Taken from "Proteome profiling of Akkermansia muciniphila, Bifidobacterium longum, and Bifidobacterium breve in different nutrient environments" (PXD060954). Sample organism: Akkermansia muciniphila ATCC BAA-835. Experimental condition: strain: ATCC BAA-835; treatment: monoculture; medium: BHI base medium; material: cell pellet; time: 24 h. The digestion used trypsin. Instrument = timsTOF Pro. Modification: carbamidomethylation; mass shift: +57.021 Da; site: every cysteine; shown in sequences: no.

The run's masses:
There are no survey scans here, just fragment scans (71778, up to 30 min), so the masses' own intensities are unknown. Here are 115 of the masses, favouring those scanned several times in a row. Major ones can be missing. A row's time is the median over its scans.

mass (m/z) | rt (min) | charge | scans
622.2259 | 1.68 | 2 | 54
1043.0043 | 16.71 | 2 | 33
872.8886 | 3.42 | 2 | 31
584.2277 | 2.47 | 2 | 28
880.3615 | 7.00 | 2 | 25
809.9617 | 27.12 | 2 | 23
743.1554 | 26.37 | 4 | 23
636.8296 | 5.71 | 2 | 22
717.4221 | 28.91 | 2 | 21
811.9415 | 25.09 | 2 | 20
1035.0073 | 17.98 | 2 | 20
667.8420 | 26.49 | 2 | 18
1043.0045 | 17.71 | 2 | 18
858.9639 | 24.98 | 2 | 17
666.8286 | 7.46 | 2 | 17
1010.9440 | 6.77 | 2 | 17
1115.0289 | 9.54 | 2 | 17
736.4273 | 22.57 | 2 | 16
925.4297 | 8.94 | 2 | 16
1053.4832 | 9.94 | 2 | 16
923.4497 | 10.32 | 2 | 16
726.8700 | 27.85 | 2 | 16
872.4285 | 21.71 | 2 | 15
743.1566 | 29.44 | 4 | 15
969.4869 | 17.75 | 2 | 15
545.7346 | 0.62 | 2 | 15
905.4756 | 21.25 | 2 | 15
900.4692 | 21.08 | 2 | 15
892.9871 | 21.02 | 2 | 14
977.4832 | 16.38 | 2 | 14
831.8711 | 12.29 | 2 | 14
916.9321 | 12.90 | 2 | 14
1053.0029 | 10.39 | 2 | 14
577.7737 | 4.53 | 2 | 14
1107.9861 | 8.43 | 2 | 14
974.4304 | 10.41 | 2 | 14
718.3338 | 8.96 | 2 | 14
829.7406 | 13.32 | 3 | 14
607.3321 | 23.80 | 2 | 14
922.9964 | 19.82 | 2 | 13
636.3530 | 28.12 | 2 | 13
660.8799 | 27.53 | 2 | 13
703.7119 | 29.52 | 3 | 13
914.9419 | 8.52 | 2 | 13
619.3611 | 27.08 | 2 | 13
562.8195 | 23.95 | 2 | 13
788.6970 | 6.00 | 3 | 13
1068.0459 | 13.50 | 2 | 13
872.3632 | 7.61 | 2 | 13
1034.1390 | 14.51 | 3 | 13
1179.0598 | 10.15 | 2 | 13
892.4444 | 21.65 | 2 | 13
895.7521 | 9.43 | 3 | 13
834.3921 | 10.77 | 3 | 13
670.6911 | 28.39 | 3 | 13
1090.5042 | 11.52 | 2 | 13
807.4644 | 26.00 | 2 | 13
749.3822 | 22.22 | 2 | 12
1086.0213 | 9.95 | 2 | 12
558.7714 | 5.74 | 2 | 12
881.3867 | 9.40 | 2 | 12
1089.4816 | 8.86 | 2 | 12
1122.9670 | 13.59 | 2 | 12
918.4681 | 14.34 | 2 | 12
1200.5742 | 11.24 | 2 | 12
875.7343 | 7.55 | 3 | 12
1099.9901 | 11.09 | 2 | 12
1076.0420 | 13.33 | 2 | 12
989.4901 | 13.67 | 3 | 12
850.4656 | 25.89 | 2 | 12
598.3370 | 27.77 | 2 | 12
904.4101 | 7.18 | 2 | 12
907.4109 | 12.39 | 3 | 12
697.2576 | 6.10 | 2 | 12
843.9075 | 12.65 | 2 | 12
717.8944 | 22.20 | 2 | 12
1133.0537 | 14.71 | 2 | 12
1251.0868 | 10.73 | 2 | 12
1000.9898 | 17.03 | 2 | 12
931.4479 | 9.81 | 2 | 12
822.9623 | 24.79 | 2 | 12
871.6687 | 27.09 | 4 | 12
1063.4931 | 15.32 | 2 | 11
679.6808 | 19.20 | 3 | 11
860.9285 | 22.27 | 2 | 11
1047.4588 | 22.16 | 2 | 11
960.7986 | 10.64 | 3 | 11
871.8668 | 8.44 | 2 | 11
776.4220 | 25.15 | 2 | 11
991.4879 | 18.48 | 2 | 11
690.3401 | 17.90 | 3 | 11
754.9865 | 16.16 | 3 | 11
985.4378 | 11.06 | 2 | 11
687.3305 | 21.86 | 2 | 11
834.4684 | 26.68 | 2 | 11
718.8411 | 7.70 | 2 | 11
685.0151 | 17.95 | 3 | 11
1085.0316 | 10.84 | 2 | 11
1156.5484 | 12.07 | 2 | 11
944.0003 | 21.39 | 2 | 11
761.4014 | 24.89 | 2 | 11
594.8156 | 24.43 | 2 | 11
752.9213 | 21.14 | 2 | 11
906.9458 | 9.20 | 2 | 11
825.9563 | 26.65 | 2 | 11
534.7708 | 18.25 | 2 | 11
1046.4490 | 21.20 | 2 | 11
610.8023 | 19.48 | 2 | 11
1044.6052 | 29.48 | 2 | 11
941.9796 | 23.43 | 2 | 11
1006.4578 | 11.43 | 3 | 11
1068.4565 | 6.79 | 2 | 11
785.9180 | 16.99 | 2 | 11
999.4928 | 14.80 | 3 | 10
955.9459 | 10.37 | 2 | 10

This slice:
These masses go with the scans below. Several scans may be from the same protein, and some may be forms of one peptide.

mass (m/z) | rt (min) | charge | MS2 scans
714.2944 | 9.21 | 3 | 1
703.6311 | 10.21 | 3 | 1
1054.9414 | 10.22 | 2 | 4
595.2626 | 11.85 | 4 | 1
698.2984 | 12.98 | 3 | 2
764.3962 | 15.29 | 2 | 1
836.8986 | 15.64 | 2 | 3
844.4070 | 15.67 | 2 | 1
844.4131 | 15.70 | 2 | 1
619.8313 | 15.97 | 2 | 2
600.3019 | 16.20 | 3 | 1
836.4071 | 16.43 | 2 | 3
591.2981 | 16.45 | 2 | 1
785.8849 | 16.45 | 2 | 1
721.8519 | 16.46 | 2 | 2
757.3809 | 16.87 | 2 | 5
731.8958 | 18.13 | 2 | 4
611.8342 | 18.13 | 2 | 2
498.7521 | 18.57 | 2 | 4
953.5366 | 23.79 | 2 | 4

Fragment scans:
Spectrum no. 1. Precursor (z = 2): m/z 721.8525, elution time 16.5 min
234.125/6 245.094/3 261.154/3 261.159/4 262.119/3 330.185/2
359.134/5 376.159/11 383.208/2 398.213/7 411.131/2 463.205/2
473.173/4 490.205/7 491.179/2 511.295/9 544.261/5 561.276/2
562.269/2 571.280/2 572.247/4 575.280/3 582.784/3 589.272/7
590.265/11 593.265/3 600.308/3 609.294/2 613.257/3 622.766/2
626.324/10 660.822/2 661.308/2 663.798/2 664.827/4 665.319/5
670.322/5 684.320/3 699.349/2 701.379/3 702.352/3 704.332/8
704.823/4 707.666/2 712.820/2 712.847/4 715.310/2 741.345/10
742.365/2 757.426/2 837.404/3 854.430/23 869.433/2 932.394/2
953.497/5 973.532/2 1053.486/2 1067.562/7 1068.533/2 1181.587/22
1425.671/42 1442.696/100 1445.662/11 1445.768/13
Fragment ions: 1442.696 = precursor, 854.430 = y7, 1181.587 = y10, 376.159 = b3, 626.324 = y5, 741.345 = y6, 511.295 = y4, 1067.562 = y9, 398.213 = y3, 589.272 = b5, 490.205 = b4, 234.125 = a2, 953.497 = y8, 359.134 = b3-NH3, 664.827 = y11(2+), 572.247 = b5-NH3, 473.173 = b4-NH3, 712.847 = precursor-H2O(2+), 245.094 = b2-NH3, 582.784 = y10-NH3(2+), 261.154 = y2, 262.119 = b2, 837.404 = y7-NH3, 702.352 = b6, 609.294 = y5-NH3, 561.276 = a5, 932.394 = b8
Proposed peptide: NFNNVLDDIHNK, probability 99%

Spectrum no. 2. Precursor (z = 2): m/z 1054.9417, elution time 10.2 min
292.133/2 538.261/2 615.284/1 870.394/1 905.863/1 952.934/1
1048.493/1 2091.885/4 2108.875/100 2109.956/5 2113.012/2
Fragment ions: 2108.875 = precursor, 538.261 = b5
Proposed peptide: IGETHDGSTTTDWM(ox)EQER, probability 60%; or anything else, probability 40%

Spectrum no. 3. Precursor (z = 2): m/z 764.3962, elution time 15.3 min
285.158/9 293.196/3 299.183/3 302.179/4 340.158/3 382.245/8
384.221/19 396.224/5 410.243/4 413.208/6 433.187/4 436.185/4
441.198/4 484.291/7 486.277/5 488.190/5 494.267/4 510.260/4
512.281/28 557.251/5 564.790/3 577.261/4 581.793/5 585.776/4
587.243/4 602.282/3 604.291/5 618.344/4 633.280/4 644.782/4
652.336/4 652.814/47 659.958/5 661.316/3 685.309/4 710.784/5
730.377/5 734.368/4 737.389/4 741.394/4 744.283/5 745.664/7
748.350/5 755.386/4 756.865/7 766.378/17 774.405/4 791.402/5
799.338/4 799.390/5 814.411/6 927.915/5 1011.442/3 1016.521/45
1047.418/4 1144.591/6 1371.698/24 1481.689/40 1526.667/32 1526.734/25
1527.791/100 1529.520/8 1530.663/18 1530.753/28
Fragment ions: 1527.791 = precursor, 1016.521 = y8, 512.281 = b6, 1371.698 = y12, 384.221 = b5, 285.158 = b4, 1144.591 = y9, 791.402 = y6, 737.389 = b8, 755.386 = precursor-H2O(2+), 494.267 = b6-H2O
Proposed peptide: GVAGVQPQTETVWR, probability 65%; or anything else, probability 35%

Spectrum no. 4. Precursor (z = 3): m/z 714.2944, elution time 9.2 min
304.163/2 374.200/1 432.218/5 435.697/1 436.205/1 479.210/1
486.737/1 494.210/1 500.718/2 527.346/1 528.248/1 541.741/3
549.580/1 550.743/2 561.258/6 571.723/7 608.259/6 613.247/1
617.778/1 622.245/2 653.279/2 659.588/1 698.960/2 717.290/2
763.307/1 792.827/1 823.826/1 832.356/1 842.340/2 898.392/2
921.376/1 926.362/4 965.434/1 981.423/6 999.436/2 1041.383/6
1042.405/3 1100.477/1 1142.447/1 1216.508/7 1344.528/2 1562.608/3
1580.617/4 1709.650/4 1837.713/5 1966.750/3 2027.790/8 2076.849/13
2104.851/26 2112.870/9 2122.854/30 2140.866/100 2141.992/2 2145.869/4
Fragment ions: 2140.866 = precursor, 2027.790 = y17, 571.723 = y8(2+), 608.259 = b12(2+), 981.423 = b10-H2O, 561.258 = y4, 1041.383 = y7, 1837.713 = b16, 432.218 = y3, 926.362 = y6, 1580.617 = b14, 1709.650 = b15, 1562.608 = b14-H2O, 1966.750 = b17, 541.741 = b11-H2O(2+), 622.245 = y9(2+), 1344.528 = y10, 999.436 = b10, 898.392 = b9, 304.163 = y2, 717.290 = b13(2+), 550.743 = b11(2+), 653.279 = b6, 1142.447 = y8, 921.376 = y15(2+), 613.247 = y9-H2O(2+), 1100.477 = b11
Proposed peptide: IGETHDGSTTTDW(diox)M(ox)EQER, probability 90%

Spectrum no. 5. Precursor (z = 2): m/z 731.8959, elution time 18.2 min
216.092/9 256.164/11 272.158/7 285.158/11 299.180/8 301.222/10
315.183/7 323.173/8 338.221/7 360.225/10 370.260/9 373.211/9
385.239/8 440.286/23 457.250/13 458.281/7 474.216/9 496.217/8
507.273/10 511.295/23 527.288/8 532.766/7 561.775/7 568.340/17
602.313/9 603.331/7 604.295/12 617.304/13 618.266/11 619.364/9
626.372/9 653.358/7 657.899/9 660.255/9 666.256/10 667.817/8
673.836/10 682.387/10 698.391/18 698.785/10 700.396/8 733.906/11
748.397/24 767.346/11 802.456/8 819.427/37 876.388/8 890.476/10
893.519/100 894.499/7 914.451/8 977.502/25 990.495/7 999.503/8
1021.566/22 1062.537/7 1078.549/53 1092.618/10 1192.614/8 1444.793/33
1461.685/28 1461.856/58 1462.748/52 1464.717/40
Fragment ions: 1078.549 = y10, 819.427 = y7, 977.502 = y9, 748.397 = y6, 890.476 = y8, 385.239 = b4, 272.158 = b3, 315.183 = y2-H2O
Proposed peptide: GITITSAAVTTNWK, probability 90%

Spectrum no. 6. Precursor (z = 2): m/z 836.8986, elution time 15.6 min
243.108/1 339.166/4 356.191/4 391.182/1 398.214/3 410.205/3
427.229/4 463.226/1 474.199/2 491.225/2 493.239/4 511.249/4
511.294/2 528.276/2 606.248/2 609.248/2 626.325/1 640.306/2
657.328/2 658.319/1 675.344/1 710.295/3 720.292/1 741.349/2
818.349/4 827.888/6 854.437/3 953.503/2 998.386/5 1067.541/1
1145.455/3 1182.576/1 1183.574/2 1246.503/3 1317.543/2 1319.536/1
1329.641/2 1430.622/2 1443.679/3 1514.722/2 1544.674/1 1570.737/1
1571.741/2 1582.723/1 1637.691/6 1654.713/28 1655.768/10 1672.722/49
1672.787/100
Against scan 1, this peptide measures about 230.09 Da heavier. The peaks in common include scan 1's y3, y4, y5, y6, y7, y8 and y9. Moved by the same mass: scan 1's b3 to 606.248 (b6 here), b4 to 720.292 (b7 here).
Fragment ions: 1672.787 = precursor, 827.888 = precursor-H2O(2+), 1145.455 = b11-NH3, 1443.679 = y12, 854.437 = y7, 398.214 = y3, 1514.722 = y13, 953.503 = y8, 741.349 = y6, 1329.641 = y11, 606.248 = b6, 491.225 = b5, 474.199 = b5-NH3, 511.294 = y4, 1571.741 = y14, 1183.574 = y10 iso1, 720.292 = b7, 1067.541 = y9, 626.325 = y5, 1182.576 = y10, 463.226 = a5
Proposed peptide: TGANFN(deam)NVLDDIHNK, probability 90%

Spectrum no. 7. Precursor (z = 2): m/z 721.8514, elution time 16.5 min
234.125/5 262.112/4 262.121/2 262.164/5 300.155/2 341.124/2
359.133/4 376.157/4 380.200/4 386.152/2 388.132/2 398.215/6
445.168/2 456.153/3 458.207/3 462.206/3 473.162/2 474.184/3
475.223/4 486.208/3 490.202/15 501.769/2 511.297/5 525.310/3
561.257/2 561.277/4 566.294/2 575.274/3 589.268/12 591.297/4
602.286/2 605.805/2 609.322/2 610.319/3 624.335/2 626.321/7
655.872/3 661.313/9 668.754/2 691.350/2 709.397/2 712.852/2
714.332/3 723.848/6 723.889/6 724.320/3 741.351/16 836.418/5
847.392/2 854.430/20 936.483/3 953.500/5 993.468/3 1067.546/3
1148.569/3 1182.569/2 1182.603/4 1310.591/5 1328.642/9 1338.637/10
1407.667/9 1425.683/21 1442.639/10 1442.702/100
Same precursor as scan 1 and at about the same time. Recurring here: that scan's b5, y3, y4, y5, y6, y7, y8 and y9.
Fragment ions: 1442.702 = precursor, 854.430 = y7, 741.351 = y6, 490.202 = b4, 589.268 = b5, 1328.642 = y11, 626.321 = y5, 398.215 = y3, 234.125 = a2, 836.418 = y7-H2O, 511.297 = y4, 953.500 = y8, 359.133 = b3-NH3, 591.297 = y10(2+), 380.200 = y3-H2O, 561.277 = a5, 376.157 = b3, 724.320 = y6-NH3, 936.483 = y8-NH3, 1067.546 = y9, 462.206 = a4, 712.852 = precursor-H2O(2+), 262.121 = b2, 1182.569 = b10
Proposed peptide: NFNNVLDDIHNK, probability 99%

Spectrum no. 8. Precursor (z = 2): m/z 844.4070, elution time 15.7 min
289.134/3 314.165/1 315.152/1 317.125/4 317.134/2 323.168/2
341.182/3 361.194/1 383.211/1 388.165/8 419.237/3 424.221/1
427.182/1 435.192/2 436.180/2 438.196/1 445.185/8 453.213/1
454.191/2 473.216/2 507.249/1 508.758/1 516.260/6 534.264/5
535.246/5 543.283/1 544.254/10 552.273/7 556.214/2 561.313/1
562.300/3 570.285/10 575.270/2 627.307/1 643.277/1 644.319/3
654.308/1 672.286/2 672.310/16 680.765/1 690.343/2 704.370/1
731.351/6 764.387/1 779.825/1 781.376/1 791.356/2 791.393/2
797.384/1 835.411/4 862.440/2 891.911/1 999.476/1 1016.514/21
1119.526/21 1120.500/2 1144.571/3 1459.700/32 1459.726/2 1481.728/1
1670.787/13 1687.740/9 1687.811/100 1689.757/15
Fragment ions: 1687.811 = precursor, 1016.514 = y8, 672.310 = b7, 544.254 = b6, 388.165 = b4, 445.185 = b5, 516.260 = a6, 835.411 = precursor-H2O(2+), 317.125 = b3, 1144.571 = y9, 289.134 = a3, 644.319 = a7, 791.393 = y6, 654.308 = b7-H2O, 561.313 = y4, 508.758 = y8(2+), 999.476 = y8-NH3, 361.194 = y2, 764.387 = y14(2+)
Proposed peptide: CGVAGVQPQTETVWR, probability 90%

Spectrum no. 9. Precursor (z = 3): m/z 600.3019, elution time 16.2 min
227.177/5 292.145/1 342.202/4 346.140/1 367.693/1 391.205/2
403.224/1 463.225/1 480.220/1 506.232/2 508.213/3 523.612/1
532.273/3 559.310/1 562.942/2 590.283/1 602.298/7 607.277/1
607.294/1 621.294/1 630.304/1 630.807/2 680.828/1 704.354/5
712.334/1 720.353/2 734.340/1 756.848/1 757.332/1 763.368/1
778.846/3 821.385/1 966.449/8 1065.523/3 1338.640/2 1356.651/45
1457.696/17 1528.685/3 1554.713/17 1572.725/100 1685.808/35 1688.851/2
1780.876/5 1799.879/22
Fragment ions: 1572.725 = y14, 1356.651 = y12, 1685.808 = y15, 1457.696 = y13, 1554.713 = y14-H2O, 966.449 = y8, 227.177 = b2, 704.354 = y6, 342.202 = b3, 1065.523 = y9, 532.273 = y4, 506.232 = PGHVD internal, 720.353 = y13-H2O(2+), 391.205 = PGHV internal, 1338.640 = y12-H2O, 367.693 = b7(2+), 630.304 = y11(2+), 403.224 = y3, 621.294 = y11-H2O(2+)
Proposed peptide: IIDTPGHVDFTAEVER, probability 99%

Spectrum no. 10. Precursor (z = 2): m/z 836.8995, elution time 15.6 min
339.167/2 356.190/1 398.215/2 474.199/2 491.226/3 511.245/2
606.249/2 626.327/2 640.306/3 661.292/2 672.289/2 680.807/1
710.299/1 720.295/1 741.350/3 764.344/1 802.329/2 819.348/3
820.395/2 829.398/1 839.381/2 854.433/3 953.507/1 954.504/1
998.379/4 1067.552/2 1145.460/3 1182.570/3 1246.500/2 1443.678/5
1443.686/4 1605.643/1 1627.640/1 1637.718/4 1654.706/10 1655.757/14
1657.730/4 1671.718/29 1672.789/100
Same precursor as scan 6 and at about the same time. Recurring here: scan 6's y3, y5, y6, y7, y8, y9, y10 and y12.
Fragment ions: 1672.789 = precursor, 1443.686 = y12, 1145.460 = b11-NH3, 854.433 = y7, 491.226 = b5, 1182.570 = y10, 741.350 = y6, 398.215 = y3, 474.199 = b5-NH3, 1067.552 = y9, 606.249 = b6, 626.327 = y5, 802.329 = b8-NH3, 720.295 = b7, 954.504 = y8 iso1, 953.507 = y8
Proposed peptide: TGANFN(deam)NVLDDIHNK, probability 98%

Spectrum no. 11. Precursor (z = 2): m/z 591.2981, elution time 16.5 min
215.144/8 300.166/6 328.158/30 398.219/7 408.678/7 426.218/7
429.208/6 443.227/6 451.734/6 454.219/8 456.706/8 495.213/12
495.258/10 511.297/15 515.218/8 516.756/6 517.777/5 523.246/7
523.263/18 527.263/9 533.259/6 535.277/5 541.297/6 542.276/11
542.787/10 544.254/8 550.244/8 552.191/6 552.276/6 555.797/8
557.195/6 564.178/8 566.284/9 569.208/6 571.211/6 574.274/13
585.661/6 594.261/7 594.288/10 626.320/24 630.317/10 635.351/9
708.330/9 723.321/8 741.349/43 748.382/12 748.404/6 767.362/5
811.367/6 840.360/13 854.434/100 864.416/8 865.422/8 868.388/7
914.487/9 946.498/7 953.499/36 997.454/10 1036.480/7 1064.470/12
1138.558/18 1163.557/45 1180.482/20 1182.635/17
Compared with scan 7, the neutral mass is about 261.11 Da lighter. The peaks in common include scan 7's y4, y5, y6, y7 and y8. Moved by the same mass: scan 7's b5 to 328.158 (b3 here).
Fragment ions: 854.434 = y7, 741.349 = y6, 953.499 = y8, 328.158 = b3, 626.320 = y5, 511.297 = y4, 300.166 = a3
Proposed peptide: NNVLDDIHNK, probability 99%

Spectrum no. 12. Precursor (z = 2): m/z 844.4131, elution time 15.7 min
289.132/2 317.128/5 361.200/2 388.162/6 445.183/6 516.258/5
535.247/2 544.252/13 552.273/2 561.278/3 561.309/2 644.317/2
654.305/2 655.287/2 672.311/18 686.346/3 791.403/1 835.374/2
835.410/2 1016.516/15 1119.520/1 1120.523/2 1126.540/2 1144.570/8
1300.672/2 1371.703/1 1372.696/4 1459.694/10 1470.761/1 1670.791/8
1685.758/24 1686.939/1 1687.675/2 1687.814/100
Same precursor as scan 8 and at about the same time. Recurring here: scan 8's b5, b6, b7, y2, y4, y6, y8 and y9.
Fragment ions: 1687.814 = precursor, 672.311 = b7, 1016.516 = y8, 544.252 = b6, 1144.570 = y9, 388.162 = b4, 445.183 = b5, 317.128 = b3, 516.258 = a6, 686.346 = y12(2+), 289.132 = a3, 361.200 = y2, 835.410 = precursor-H2O(2+), 1300.672 = y11, 655.287 = b7-NH3, 561.309 = y4, 644.317 = a7, 654.305 = b7-H2O, 1470.761 = y13, 791.403 = y6, 1371.703 = y12
Proposed peptide: CGVAGVQPQTETVWR, probability 99%

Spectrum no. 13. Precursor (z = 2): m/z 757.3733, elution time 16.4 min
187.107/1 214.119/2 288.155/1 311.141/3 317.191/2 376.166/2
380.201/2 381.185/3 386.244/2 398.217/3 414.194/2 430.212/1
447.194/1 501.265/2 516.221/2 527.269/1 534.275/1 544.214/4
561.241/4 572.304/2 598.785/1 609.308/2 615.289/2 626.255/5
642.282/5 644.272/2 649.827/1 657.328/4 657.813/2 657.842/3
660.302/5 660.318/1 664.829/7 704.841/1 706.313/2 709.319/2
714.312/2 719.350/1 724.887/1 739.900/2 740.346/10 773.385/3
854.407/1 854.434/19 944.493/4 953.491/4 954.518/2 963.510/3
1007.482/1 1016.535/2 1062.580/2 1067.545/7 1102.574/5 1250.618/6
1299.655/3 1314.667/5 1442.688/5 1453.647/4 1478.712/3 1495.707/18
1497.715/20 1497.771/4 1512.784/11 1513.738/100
Relative to scan 1, the neutral mass is about 71.04 Da heavier. The peaks in common include scan 1's y3, y7, y8, y9 and y11(2+). Moved by the same mass: that scan's b3 to 447.194 (b4 here), b4 to 561.241 (b5 here), b5 to 660.302 (b6 here), b6 to 773.385 (b7 here).
Fragment ions: 1513.738 = precursor, 854.434 = y7, 664.829 = y11(2+), 1067.545 = y9, 660.302 = b6, 1442.688 = y12, 953.491 = y8, 561.241 = b5, 544.214 = b5-NH3, 398.217 = y3, 381.185 = y3-NH3, 773.385 = b7, 609.308 = y5-NH3, 380.201 = y3-H2O, 447.194 = b4, 534.275 = y9(2+)
Proposed peptide: ANFNNVLDDIHNK, probability 99%

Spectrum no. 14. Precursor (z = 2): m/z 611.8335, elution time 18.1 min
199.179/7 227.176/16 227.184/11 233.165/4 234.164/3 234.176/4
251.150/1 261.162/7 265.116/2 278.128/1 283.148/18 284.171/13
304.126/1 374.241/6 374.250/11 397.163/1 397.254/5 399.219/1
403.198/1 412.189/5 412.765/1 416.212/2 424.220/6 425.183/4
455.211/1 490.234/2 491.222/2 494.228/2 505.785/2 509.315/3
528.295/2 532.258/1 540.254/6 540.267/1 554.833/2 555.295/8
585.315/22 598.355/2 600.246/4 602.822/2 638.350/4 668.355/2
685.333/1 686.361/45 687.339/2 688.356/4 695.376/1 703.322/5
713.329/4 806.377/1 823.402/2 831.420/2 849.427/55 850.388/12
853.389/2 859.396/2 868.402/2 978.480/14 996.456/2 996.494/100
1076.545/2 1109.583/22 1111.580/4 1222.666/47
Fragment ions: 996.494 = y8, 849.427 = y7, 1222.666 = precursor, 686.361 = y6, 1109.583 = y9, 585.315 = y5, 227.176 = b2, 978.480 = y8-H2O, 284.171 = y2, 555.295 = y9(2+), 199.179 = a2, 374.241 = b3, 424.220 = LFY internal, 397.254 = y3, 638.350 = b5, 831.420 = y7-H2O, 528.295 = y4, 602.822 = precursor-H2O(2+), 416.212 = y7-H2O(2+), 1076.545 = b9, 668.355 = y6-H2O, 490.234 = y8-NH3(2+), 265.116 = YT internal, 695.376 = b6, 403.198 = TGMI internal, 251.150 = IH internal
Proposed peptide: ILFYTGMIHK, probability 99%

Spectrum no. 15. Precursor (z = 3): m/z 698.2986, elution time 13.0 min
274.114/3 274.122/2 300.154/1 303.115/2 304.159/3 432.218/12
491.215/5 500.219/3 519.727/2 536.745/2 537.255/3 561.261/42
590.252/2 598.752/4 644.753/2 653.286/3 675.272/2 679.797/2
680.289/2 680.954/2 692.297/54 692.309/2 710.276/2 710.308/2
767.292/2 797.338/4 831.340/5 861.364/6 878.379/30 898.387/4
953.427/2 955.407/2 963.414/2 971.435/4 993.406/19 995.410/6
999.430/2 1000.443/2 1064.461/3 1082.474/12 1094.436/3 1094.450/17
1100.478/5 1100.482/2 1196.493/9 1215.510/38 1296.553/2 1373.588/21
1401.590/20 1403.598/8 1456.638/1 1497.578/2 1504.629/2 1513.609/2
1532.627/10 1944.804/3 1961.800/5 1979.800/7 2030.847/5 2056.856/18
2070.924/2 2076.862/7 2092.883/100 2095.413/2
Compared with scan 4, the neutral mass is about 47.99 Da lighter. Recurring here: that scan's b6, b9, b10, b11, y2, y3 and y4. Moved by the same mass: scan 4's b14 to 1532.627, y6 to 878.379, y7 to 993.406, y8 to 1094.450, y10 to 1296.553.
Fragment ions: 2092.883 = precursor, 692.297 = y5, 561.261 = y4, 1215.510 = b12, 878.379 = y6, 1373.588 = a13, 1401.590 = b13, 993.406 = y7, 1094.450 = y8, 1082.474 = b11-H2O, 432.218 = y3, 1532.627 = b14, 1979.800 = y17, 861.364 = y6-NH3, 831.340 = b15(2+), 491.215 = b10-H2O(2+), 1961.800 = y17-H2O, 898.387 = b9, 971.435 = a10, 797.338 = b8, 500.219 = b10(2+), 653.286 = b6, 304.159 = y2, 1296.553 = y10, 710.308 = b7, 675.272 = y5-NH3, 999.430 = b10, 1504.629 = a14, 1100.482 = b11, 300.154 = b3
Proposed peptide: IGETHDGSTTTDWMEQER, probability 99%

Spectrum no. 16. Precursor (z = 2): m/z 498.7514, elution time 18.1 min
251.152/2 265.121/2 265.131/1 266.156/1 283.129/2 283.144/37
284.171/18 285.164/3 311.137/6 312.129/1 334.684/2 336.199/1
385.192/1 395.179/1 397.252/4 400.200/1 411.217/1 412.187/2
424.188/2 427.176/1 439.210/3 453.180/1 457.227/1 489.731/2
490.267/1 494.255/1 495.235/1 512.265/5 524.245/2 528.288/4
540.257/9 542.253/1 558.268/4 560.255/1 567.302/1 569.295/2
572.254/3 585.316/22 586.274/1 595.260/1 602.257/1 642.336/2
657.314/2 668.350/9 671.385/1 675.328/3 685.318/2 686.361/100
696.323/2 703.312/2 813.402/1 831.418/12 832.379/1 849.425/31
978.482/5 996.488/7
Relative to scan 14, this peptide measures about 226.16 Da lighter. The peaks in common include scan 14's y2, y3, y4, y5, y6 and y7. Moved by the same mass: that scan's b5 to 412.187 (b3 here).
Fragment ions: 686.361 = y6, 283.144 = a2, 849.425 = y7, 585.316 = y5, 284.171 = y2, 831.418 = y7-H2O, 668.350 = y6-H2O, 996.488 = precursor, 311.137 = b2, 528.288 = y4, 397.252 = y3, 439.210 = GMIH internal, 412.187 = b3, 334.684 = y6-H2O(2+), 832.379 = b7-H2O, 453.180 = YTGM internal
Proposed peptide: FYTGMIHK, probability 99%

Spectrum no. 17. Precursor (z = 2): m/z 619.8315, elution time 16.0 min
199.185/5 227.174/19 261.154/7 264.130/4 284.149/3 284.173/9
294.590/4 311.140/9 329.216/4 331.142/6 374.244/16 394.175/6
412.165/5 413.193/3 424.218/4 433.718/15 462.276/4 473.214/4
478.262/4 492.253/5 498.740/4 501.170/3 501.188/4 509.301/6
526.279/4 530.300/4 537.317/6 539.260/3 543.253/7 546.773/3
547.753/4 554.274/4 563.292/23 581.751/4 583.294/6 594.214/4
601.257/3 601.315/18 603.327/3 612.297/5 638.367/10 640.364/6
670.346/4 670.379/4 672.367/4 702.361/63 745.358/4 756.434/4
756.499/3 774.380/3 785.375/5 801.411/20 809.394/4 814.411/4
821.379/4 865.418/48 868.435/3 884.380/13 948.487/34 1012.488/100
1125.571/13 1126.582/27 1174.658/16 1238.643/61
Relative to scan 14, the neutral mass is about 16.00 Da heavier. The peaks in common include that scan's b2, b3 and y2. Moved by the same mass: scan 14's y5 to 601.315, y6 to 702.361, y7 to 865.418, y8 to 1012.488, y9 to 1125.571.
Fragment ions: 1012.488 = y8, 702.361 = y6, 865.418 = y7, 563.292 = y9(2+), 227.174 = b2, 601.315 = y5, 374.244 = b3, 1125.571 = y9, 638.367 = b5, 311.140 = FY internal, 284.173 = y2, 537.317 = b4, 526.279 = y4-H2O, 424.218 = y7-H2O(2+), 546.773 = b9(2+)
Proposed peptide: ILFYTGM(ox)IHK, probability 99%

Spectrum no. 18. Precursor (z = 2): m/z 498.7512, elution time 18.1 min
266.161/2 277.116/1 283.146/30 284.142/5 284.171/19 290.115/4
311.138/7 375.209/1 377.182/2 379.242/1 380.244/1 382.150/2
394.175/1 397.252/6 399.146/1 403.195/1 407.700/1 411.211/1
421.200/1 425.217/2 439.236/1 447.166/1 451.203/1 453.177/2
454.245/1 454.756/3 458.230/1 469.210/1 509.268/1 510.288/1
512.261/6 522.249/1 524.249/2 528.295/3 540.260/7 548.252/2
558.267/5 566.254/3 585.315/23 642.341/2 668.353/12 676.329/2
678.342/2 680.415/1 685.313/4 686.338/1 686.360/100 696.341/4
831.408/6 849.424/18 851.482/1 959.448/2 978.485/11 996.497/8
The same precursor as scan 16 and at about the same time. Recurring here: that scan's b2, y2, y3, y4, y5, y6 and y7.
Fragment ions: 686.360 = y6, 283.146 = a2, 585.315 = y5, 284.171 = y2, 849.424 = y7, 668.353 = y6-H2O, 996.497 = precursor, 311.138 = b2, 397.252 = y3, 831.408 = y7-H2O, 290.115 = TGM internal, 528.295 = y4, 266.161 = y2-H2O, 453.177 = YTGM internal, 425.217 = y7(2+), 469.210 = b4, 394.175 = b3-H2O, 379.242 = y3-H2O, 451.203 = b4-H2O
Proposed peptide: FYTGMIHK, probability 99%

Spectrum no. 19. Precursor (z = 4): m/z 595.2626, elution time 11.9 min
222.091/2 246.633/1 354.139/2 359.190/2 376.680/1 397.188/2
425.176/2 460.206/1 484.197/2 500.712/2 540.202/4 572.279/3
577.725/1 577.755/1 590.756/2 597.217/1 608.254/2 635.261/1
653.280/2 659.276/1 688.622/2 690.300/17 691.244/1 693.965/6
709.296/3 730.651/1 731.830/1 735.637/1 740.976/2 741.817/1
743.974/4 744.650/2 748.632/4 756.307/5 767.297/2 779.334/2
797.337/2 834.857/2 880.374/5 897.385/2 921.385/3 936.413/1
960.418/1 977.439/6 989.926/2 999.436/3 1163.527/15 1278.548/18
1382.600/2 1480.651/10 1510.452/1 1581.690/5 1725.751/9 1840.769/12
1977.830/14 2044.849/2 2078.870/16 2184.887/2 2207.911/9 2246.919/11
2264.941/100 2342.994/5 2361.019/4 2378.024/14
Compared with scan 15, this peptide measures about 285.15 Da heavier. Recurring here: that scan's b6, b8 and b10. Moved by the same mass: scan 15's y5 to 977.439 (y7 here), y6 to 1163.527 (y8 here), y7 to 1278.548 (y9 here), y10 to 1581.690 (y12 here), y17 to 2264.941 (y19 here).
Fragment ions: 2264.941 = y19, 1278.548 = y9, 690.300 = y10(2+), 2078.870 = y17, 1163.527 = y8, 1977.830 = y16, 2378.024 = precursor, 1840.769 = y15, 2246.919 = y19-H2O, 1480.651 = y11, 2207.911 = y18, 1725.751 = y14, 977.439 = y7, 1581.690 = y12, 880.374 = b9-H2O, 999.436 = b10, 572.279 = y4-NH3, 797.337 = b8, 779.334 = b8-H2O, 359.190 = y5(2+), 425.176 = GETH internal, 834.857 = y13(2+), 354.139 = THD internal, 608.254 = b12(2+), 653.280 = b6, 590.756 = precursor-H2O(4+), 731.830 = y11-H2O(2+), 960.418 = y7-NH3
Proposed peptide: IGETHDGSTTTDWMEQERER, probability 99%

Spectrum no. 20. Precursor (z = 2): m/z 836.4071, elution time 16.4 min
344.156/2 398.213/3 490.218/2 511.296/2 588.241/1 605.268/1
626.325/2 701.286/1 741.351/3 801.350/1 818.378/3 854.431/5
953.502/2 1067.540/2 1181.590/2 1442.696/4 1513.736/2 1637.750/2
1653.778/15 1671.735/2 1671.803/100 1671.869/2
Relative to scan 6, the neutral mass is about 0.98 Da lighter. Shared peaks include scan 6's y3, y4, y5, y6, y7, y8 and y9. Shifted by that mass: scan 6's b6 to 605.268, y10 to 1181.590, y12 to 1442.696, y13 to 1513.736.
Fragment ions: 1671.803 = precursor, 854.431 = y7, 1442.696 = y12, 741.351 = y6, 398.213 = y3, 818.378 = b8, 626.325 = y5, 1067.540 = y9, 344.156 = b4, 1513.736 = y13, 511.296 = y4, 953.502 = y8, 1181.590 = y10, 801.350 = b8-NH3, 588.241 = b6-NH3, 605.268 = b6
Proposed peptide: TGANFNNVLDDIHNK, probability 99%

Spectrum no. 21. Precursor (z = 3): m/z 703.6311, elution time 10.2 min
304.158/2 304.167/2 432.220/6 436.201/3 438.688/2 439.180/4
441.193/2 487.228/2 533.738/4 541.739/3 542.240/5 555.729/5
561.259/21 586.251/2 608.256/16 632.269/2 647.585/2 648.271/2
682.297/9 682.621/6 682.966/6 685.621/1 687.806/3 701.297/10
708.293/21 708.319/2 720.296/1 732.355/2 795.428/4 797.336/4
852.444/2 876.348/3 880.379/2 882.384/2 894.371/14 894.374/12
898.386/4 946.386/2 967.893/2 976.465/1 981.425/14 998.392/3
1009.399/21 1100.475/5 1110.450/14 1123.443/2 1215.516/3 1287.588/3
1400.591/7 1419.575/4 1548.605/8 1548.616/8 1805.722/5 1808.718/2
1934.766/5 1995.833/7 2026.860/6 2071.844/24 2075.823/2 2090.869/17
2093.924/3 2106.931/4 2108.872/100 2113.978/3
Against scan 15, the neutral mass is about 16.00 Da heavier. Shared peaks include scan 15's b8, b9, b11, b12, y2, y3 and y4. Moved by the same mass: scan 15's b14 to 1548.616, y5 to 708.293, y6 to 894.374, y7 to 1009.399, y8 to 1110.450.
Fragment ions: 2108.872 = precursor, 708.293 = y5, 1009.399 = y7, 561.259 = y4, 608.256 = b12(2+), 1110.450 = y8, 894.371 = b16-H2O(2+), 981.425 = b10-H2O, 894.374 = y6, 701.297 = b13(2+), 682.297 = precursor-CH4SO(3+), 1548.616 = b14, 432.220 = y3, 1934.766 = b17, 555.729 = y8(2+), 1100.475 = b11, 1805.722 = b16, 797.336 = b8, 898.386 = b9, 439.180 = y6-NH3(2+), 1215.516 = b12, 541.739 = b11-H2O(2+), 998.392 = y17(2+), 967.893 = b17(2+), 304.158 = y2, 438.688 = y6-H2O(2+), 880.379 = b9-H2O, 648.271 = y10-NH3(2+), 720.296 = y12-NH3(2+)
Proposed peptide: IGETHDGSTTTDWM(ox)EQER, probability 99%

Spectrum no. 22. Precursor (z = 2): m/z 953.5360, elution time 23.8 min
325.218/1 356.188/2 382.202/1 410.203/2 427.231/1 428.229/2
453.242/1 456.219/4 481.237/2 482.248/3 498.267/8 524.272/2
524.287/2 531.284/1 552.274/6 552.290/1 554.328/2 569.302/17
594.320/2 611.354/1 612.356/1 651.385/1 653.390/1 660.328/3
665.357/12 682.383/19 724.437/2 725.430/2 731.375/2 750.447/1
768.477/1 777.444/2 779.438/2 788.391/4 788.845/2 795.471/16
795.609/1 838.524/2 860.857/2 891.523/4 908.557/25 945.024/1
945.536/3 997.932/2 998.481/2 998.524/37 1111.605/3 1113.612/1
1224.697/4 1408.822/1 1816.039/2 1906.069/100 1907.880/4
Fragment ions: 1906.069 = precursor, 998.524 = y9, 908.557 = b10, 682.383 = b8, 569.302 = b7, 795.471 = b9, 665.357 = b8-NH3, 498.267 = b6, 552.274 = b7-NH3, 891.523 = b10-NH3, 1224.697 = y11, 788.391 = y7, 660.328 = y5, 1111.605 = y10, 481.237 = b6-NH3, 731.375 = y6, 356.188 = b4, 410.203 = b5-NH3, 1408.822 = y13, 531.284 = y4, 945.024 = precursor-NH3(2+), 427.231 = b5
Proposed peptide: LGANAAAILIPIGAEDQLR, probability 99%

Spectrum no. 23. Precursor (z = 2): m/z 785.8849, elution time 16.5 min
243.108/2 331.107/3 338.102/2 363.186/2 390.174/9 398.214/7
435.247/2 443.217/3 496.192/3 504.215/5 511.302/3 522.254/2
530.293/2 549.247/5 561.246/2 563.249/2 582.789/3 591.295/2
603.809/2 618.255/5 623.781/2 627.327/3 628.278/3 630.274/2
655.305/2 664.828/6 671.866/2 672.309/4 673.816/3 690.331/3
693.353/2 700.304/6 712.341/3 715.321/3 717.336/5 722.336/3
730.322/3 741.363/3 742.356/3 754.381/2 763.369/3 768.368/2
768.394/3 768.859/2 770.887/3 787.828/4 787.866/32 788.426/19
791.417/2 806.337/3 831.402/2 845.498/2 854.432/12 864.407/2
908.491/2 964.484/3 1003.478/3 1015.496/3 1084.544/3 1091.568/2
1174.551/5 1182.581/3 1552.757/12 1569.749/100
Compared with scan 13, the neutral mass is about 57.02 Da heavier. Recurring here: scan 13's y3, y7 and y11(2+). Shifted by that mass: that scan's b4 to 504.215 (b5 here), b5 to 618.255 (b6 here), b6 to 717.336 (b7 here).
Fragment ions: 854.432 = y7, 390.174 = b4, 398.214 = y3, 664.828 = y11(2+), 700.304 = b7-NH3, 717.336 = b7, 504.215 = b5, 618.255 = b6, 582.789 = y10-NH3(2+), 741.363 = y6, 511.302 = y4, 591.295 = y10(2+), 243.108 = b3
Proposed peptide: GANFNNVLDDIHNK, probability 99%

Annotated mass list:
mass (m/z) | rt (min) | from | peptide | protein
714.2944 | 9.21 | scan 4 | IGETHDGSTTTDW(diox)M(ox)EQER | fusA
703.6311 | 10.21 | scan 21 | IGETHDGSTTTDWM(ox)EQER | fusA
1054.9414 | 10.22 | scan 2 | IGETHDGSTTTDWM(ox)EQER (uncertain) | fusA, if the peptide is right
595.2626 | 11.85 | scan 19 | IGETHDGSTTTDWMEQERER | fusA
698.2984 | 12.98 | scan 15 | IGETHDGSTTTDWMEQER | fusA
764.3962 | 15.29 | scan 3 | GVAGVQPQTETVWR (uncertain) | fusA, if the peptide is right
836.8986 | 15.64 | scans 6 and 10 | TGANFN(deam)NVLDDIHNK | fusA
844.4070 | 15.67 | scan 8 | CGVAGVQPQTETVWR | fusA
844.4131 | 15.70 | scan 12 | CGVAGVQPQTETVWR | fusA
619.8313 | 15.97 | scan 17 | ILFYTGM(ox)IHK | fusA
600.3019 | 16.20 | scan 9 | IIDTPGHVDFTAEVER | fusA
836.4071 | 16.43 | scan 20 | TGANFNNVLDDIHNK | fusA
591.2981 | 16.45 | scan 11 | NNVLDDIHNK | fusA
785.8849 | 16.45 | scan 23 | GANFNNVLDDIHNK | fusA
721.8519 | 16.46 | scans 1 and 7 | NFNNVLDDIHNK | fusA
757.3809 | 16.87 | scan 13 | ANFNNVLDDIHNK | fusA
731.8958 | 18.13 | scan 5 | GITITSAAVTTNWK | fusA
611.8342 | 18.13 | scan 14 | ILFYTGMIHK | fusA
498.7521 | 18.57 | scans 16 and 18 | FYTGMIHK | fusA
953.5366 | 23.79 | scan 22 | LGANAAAILIPIGAEDQLR | fusA

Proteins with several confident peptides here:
- Scans 1, 4, 5, 6, 7, 8, 9, 10, 11, 12, 13, 14, 15, 16, 17, 18, 19, 20, 21, 22 and 23: 13 peptides of Elongation factor G (fusA, B2UMU2). These scans cover residues 37-80, 100-115, 128-142 and 161-194 of its 715 residues. Scans 2 and 3 may belong here too.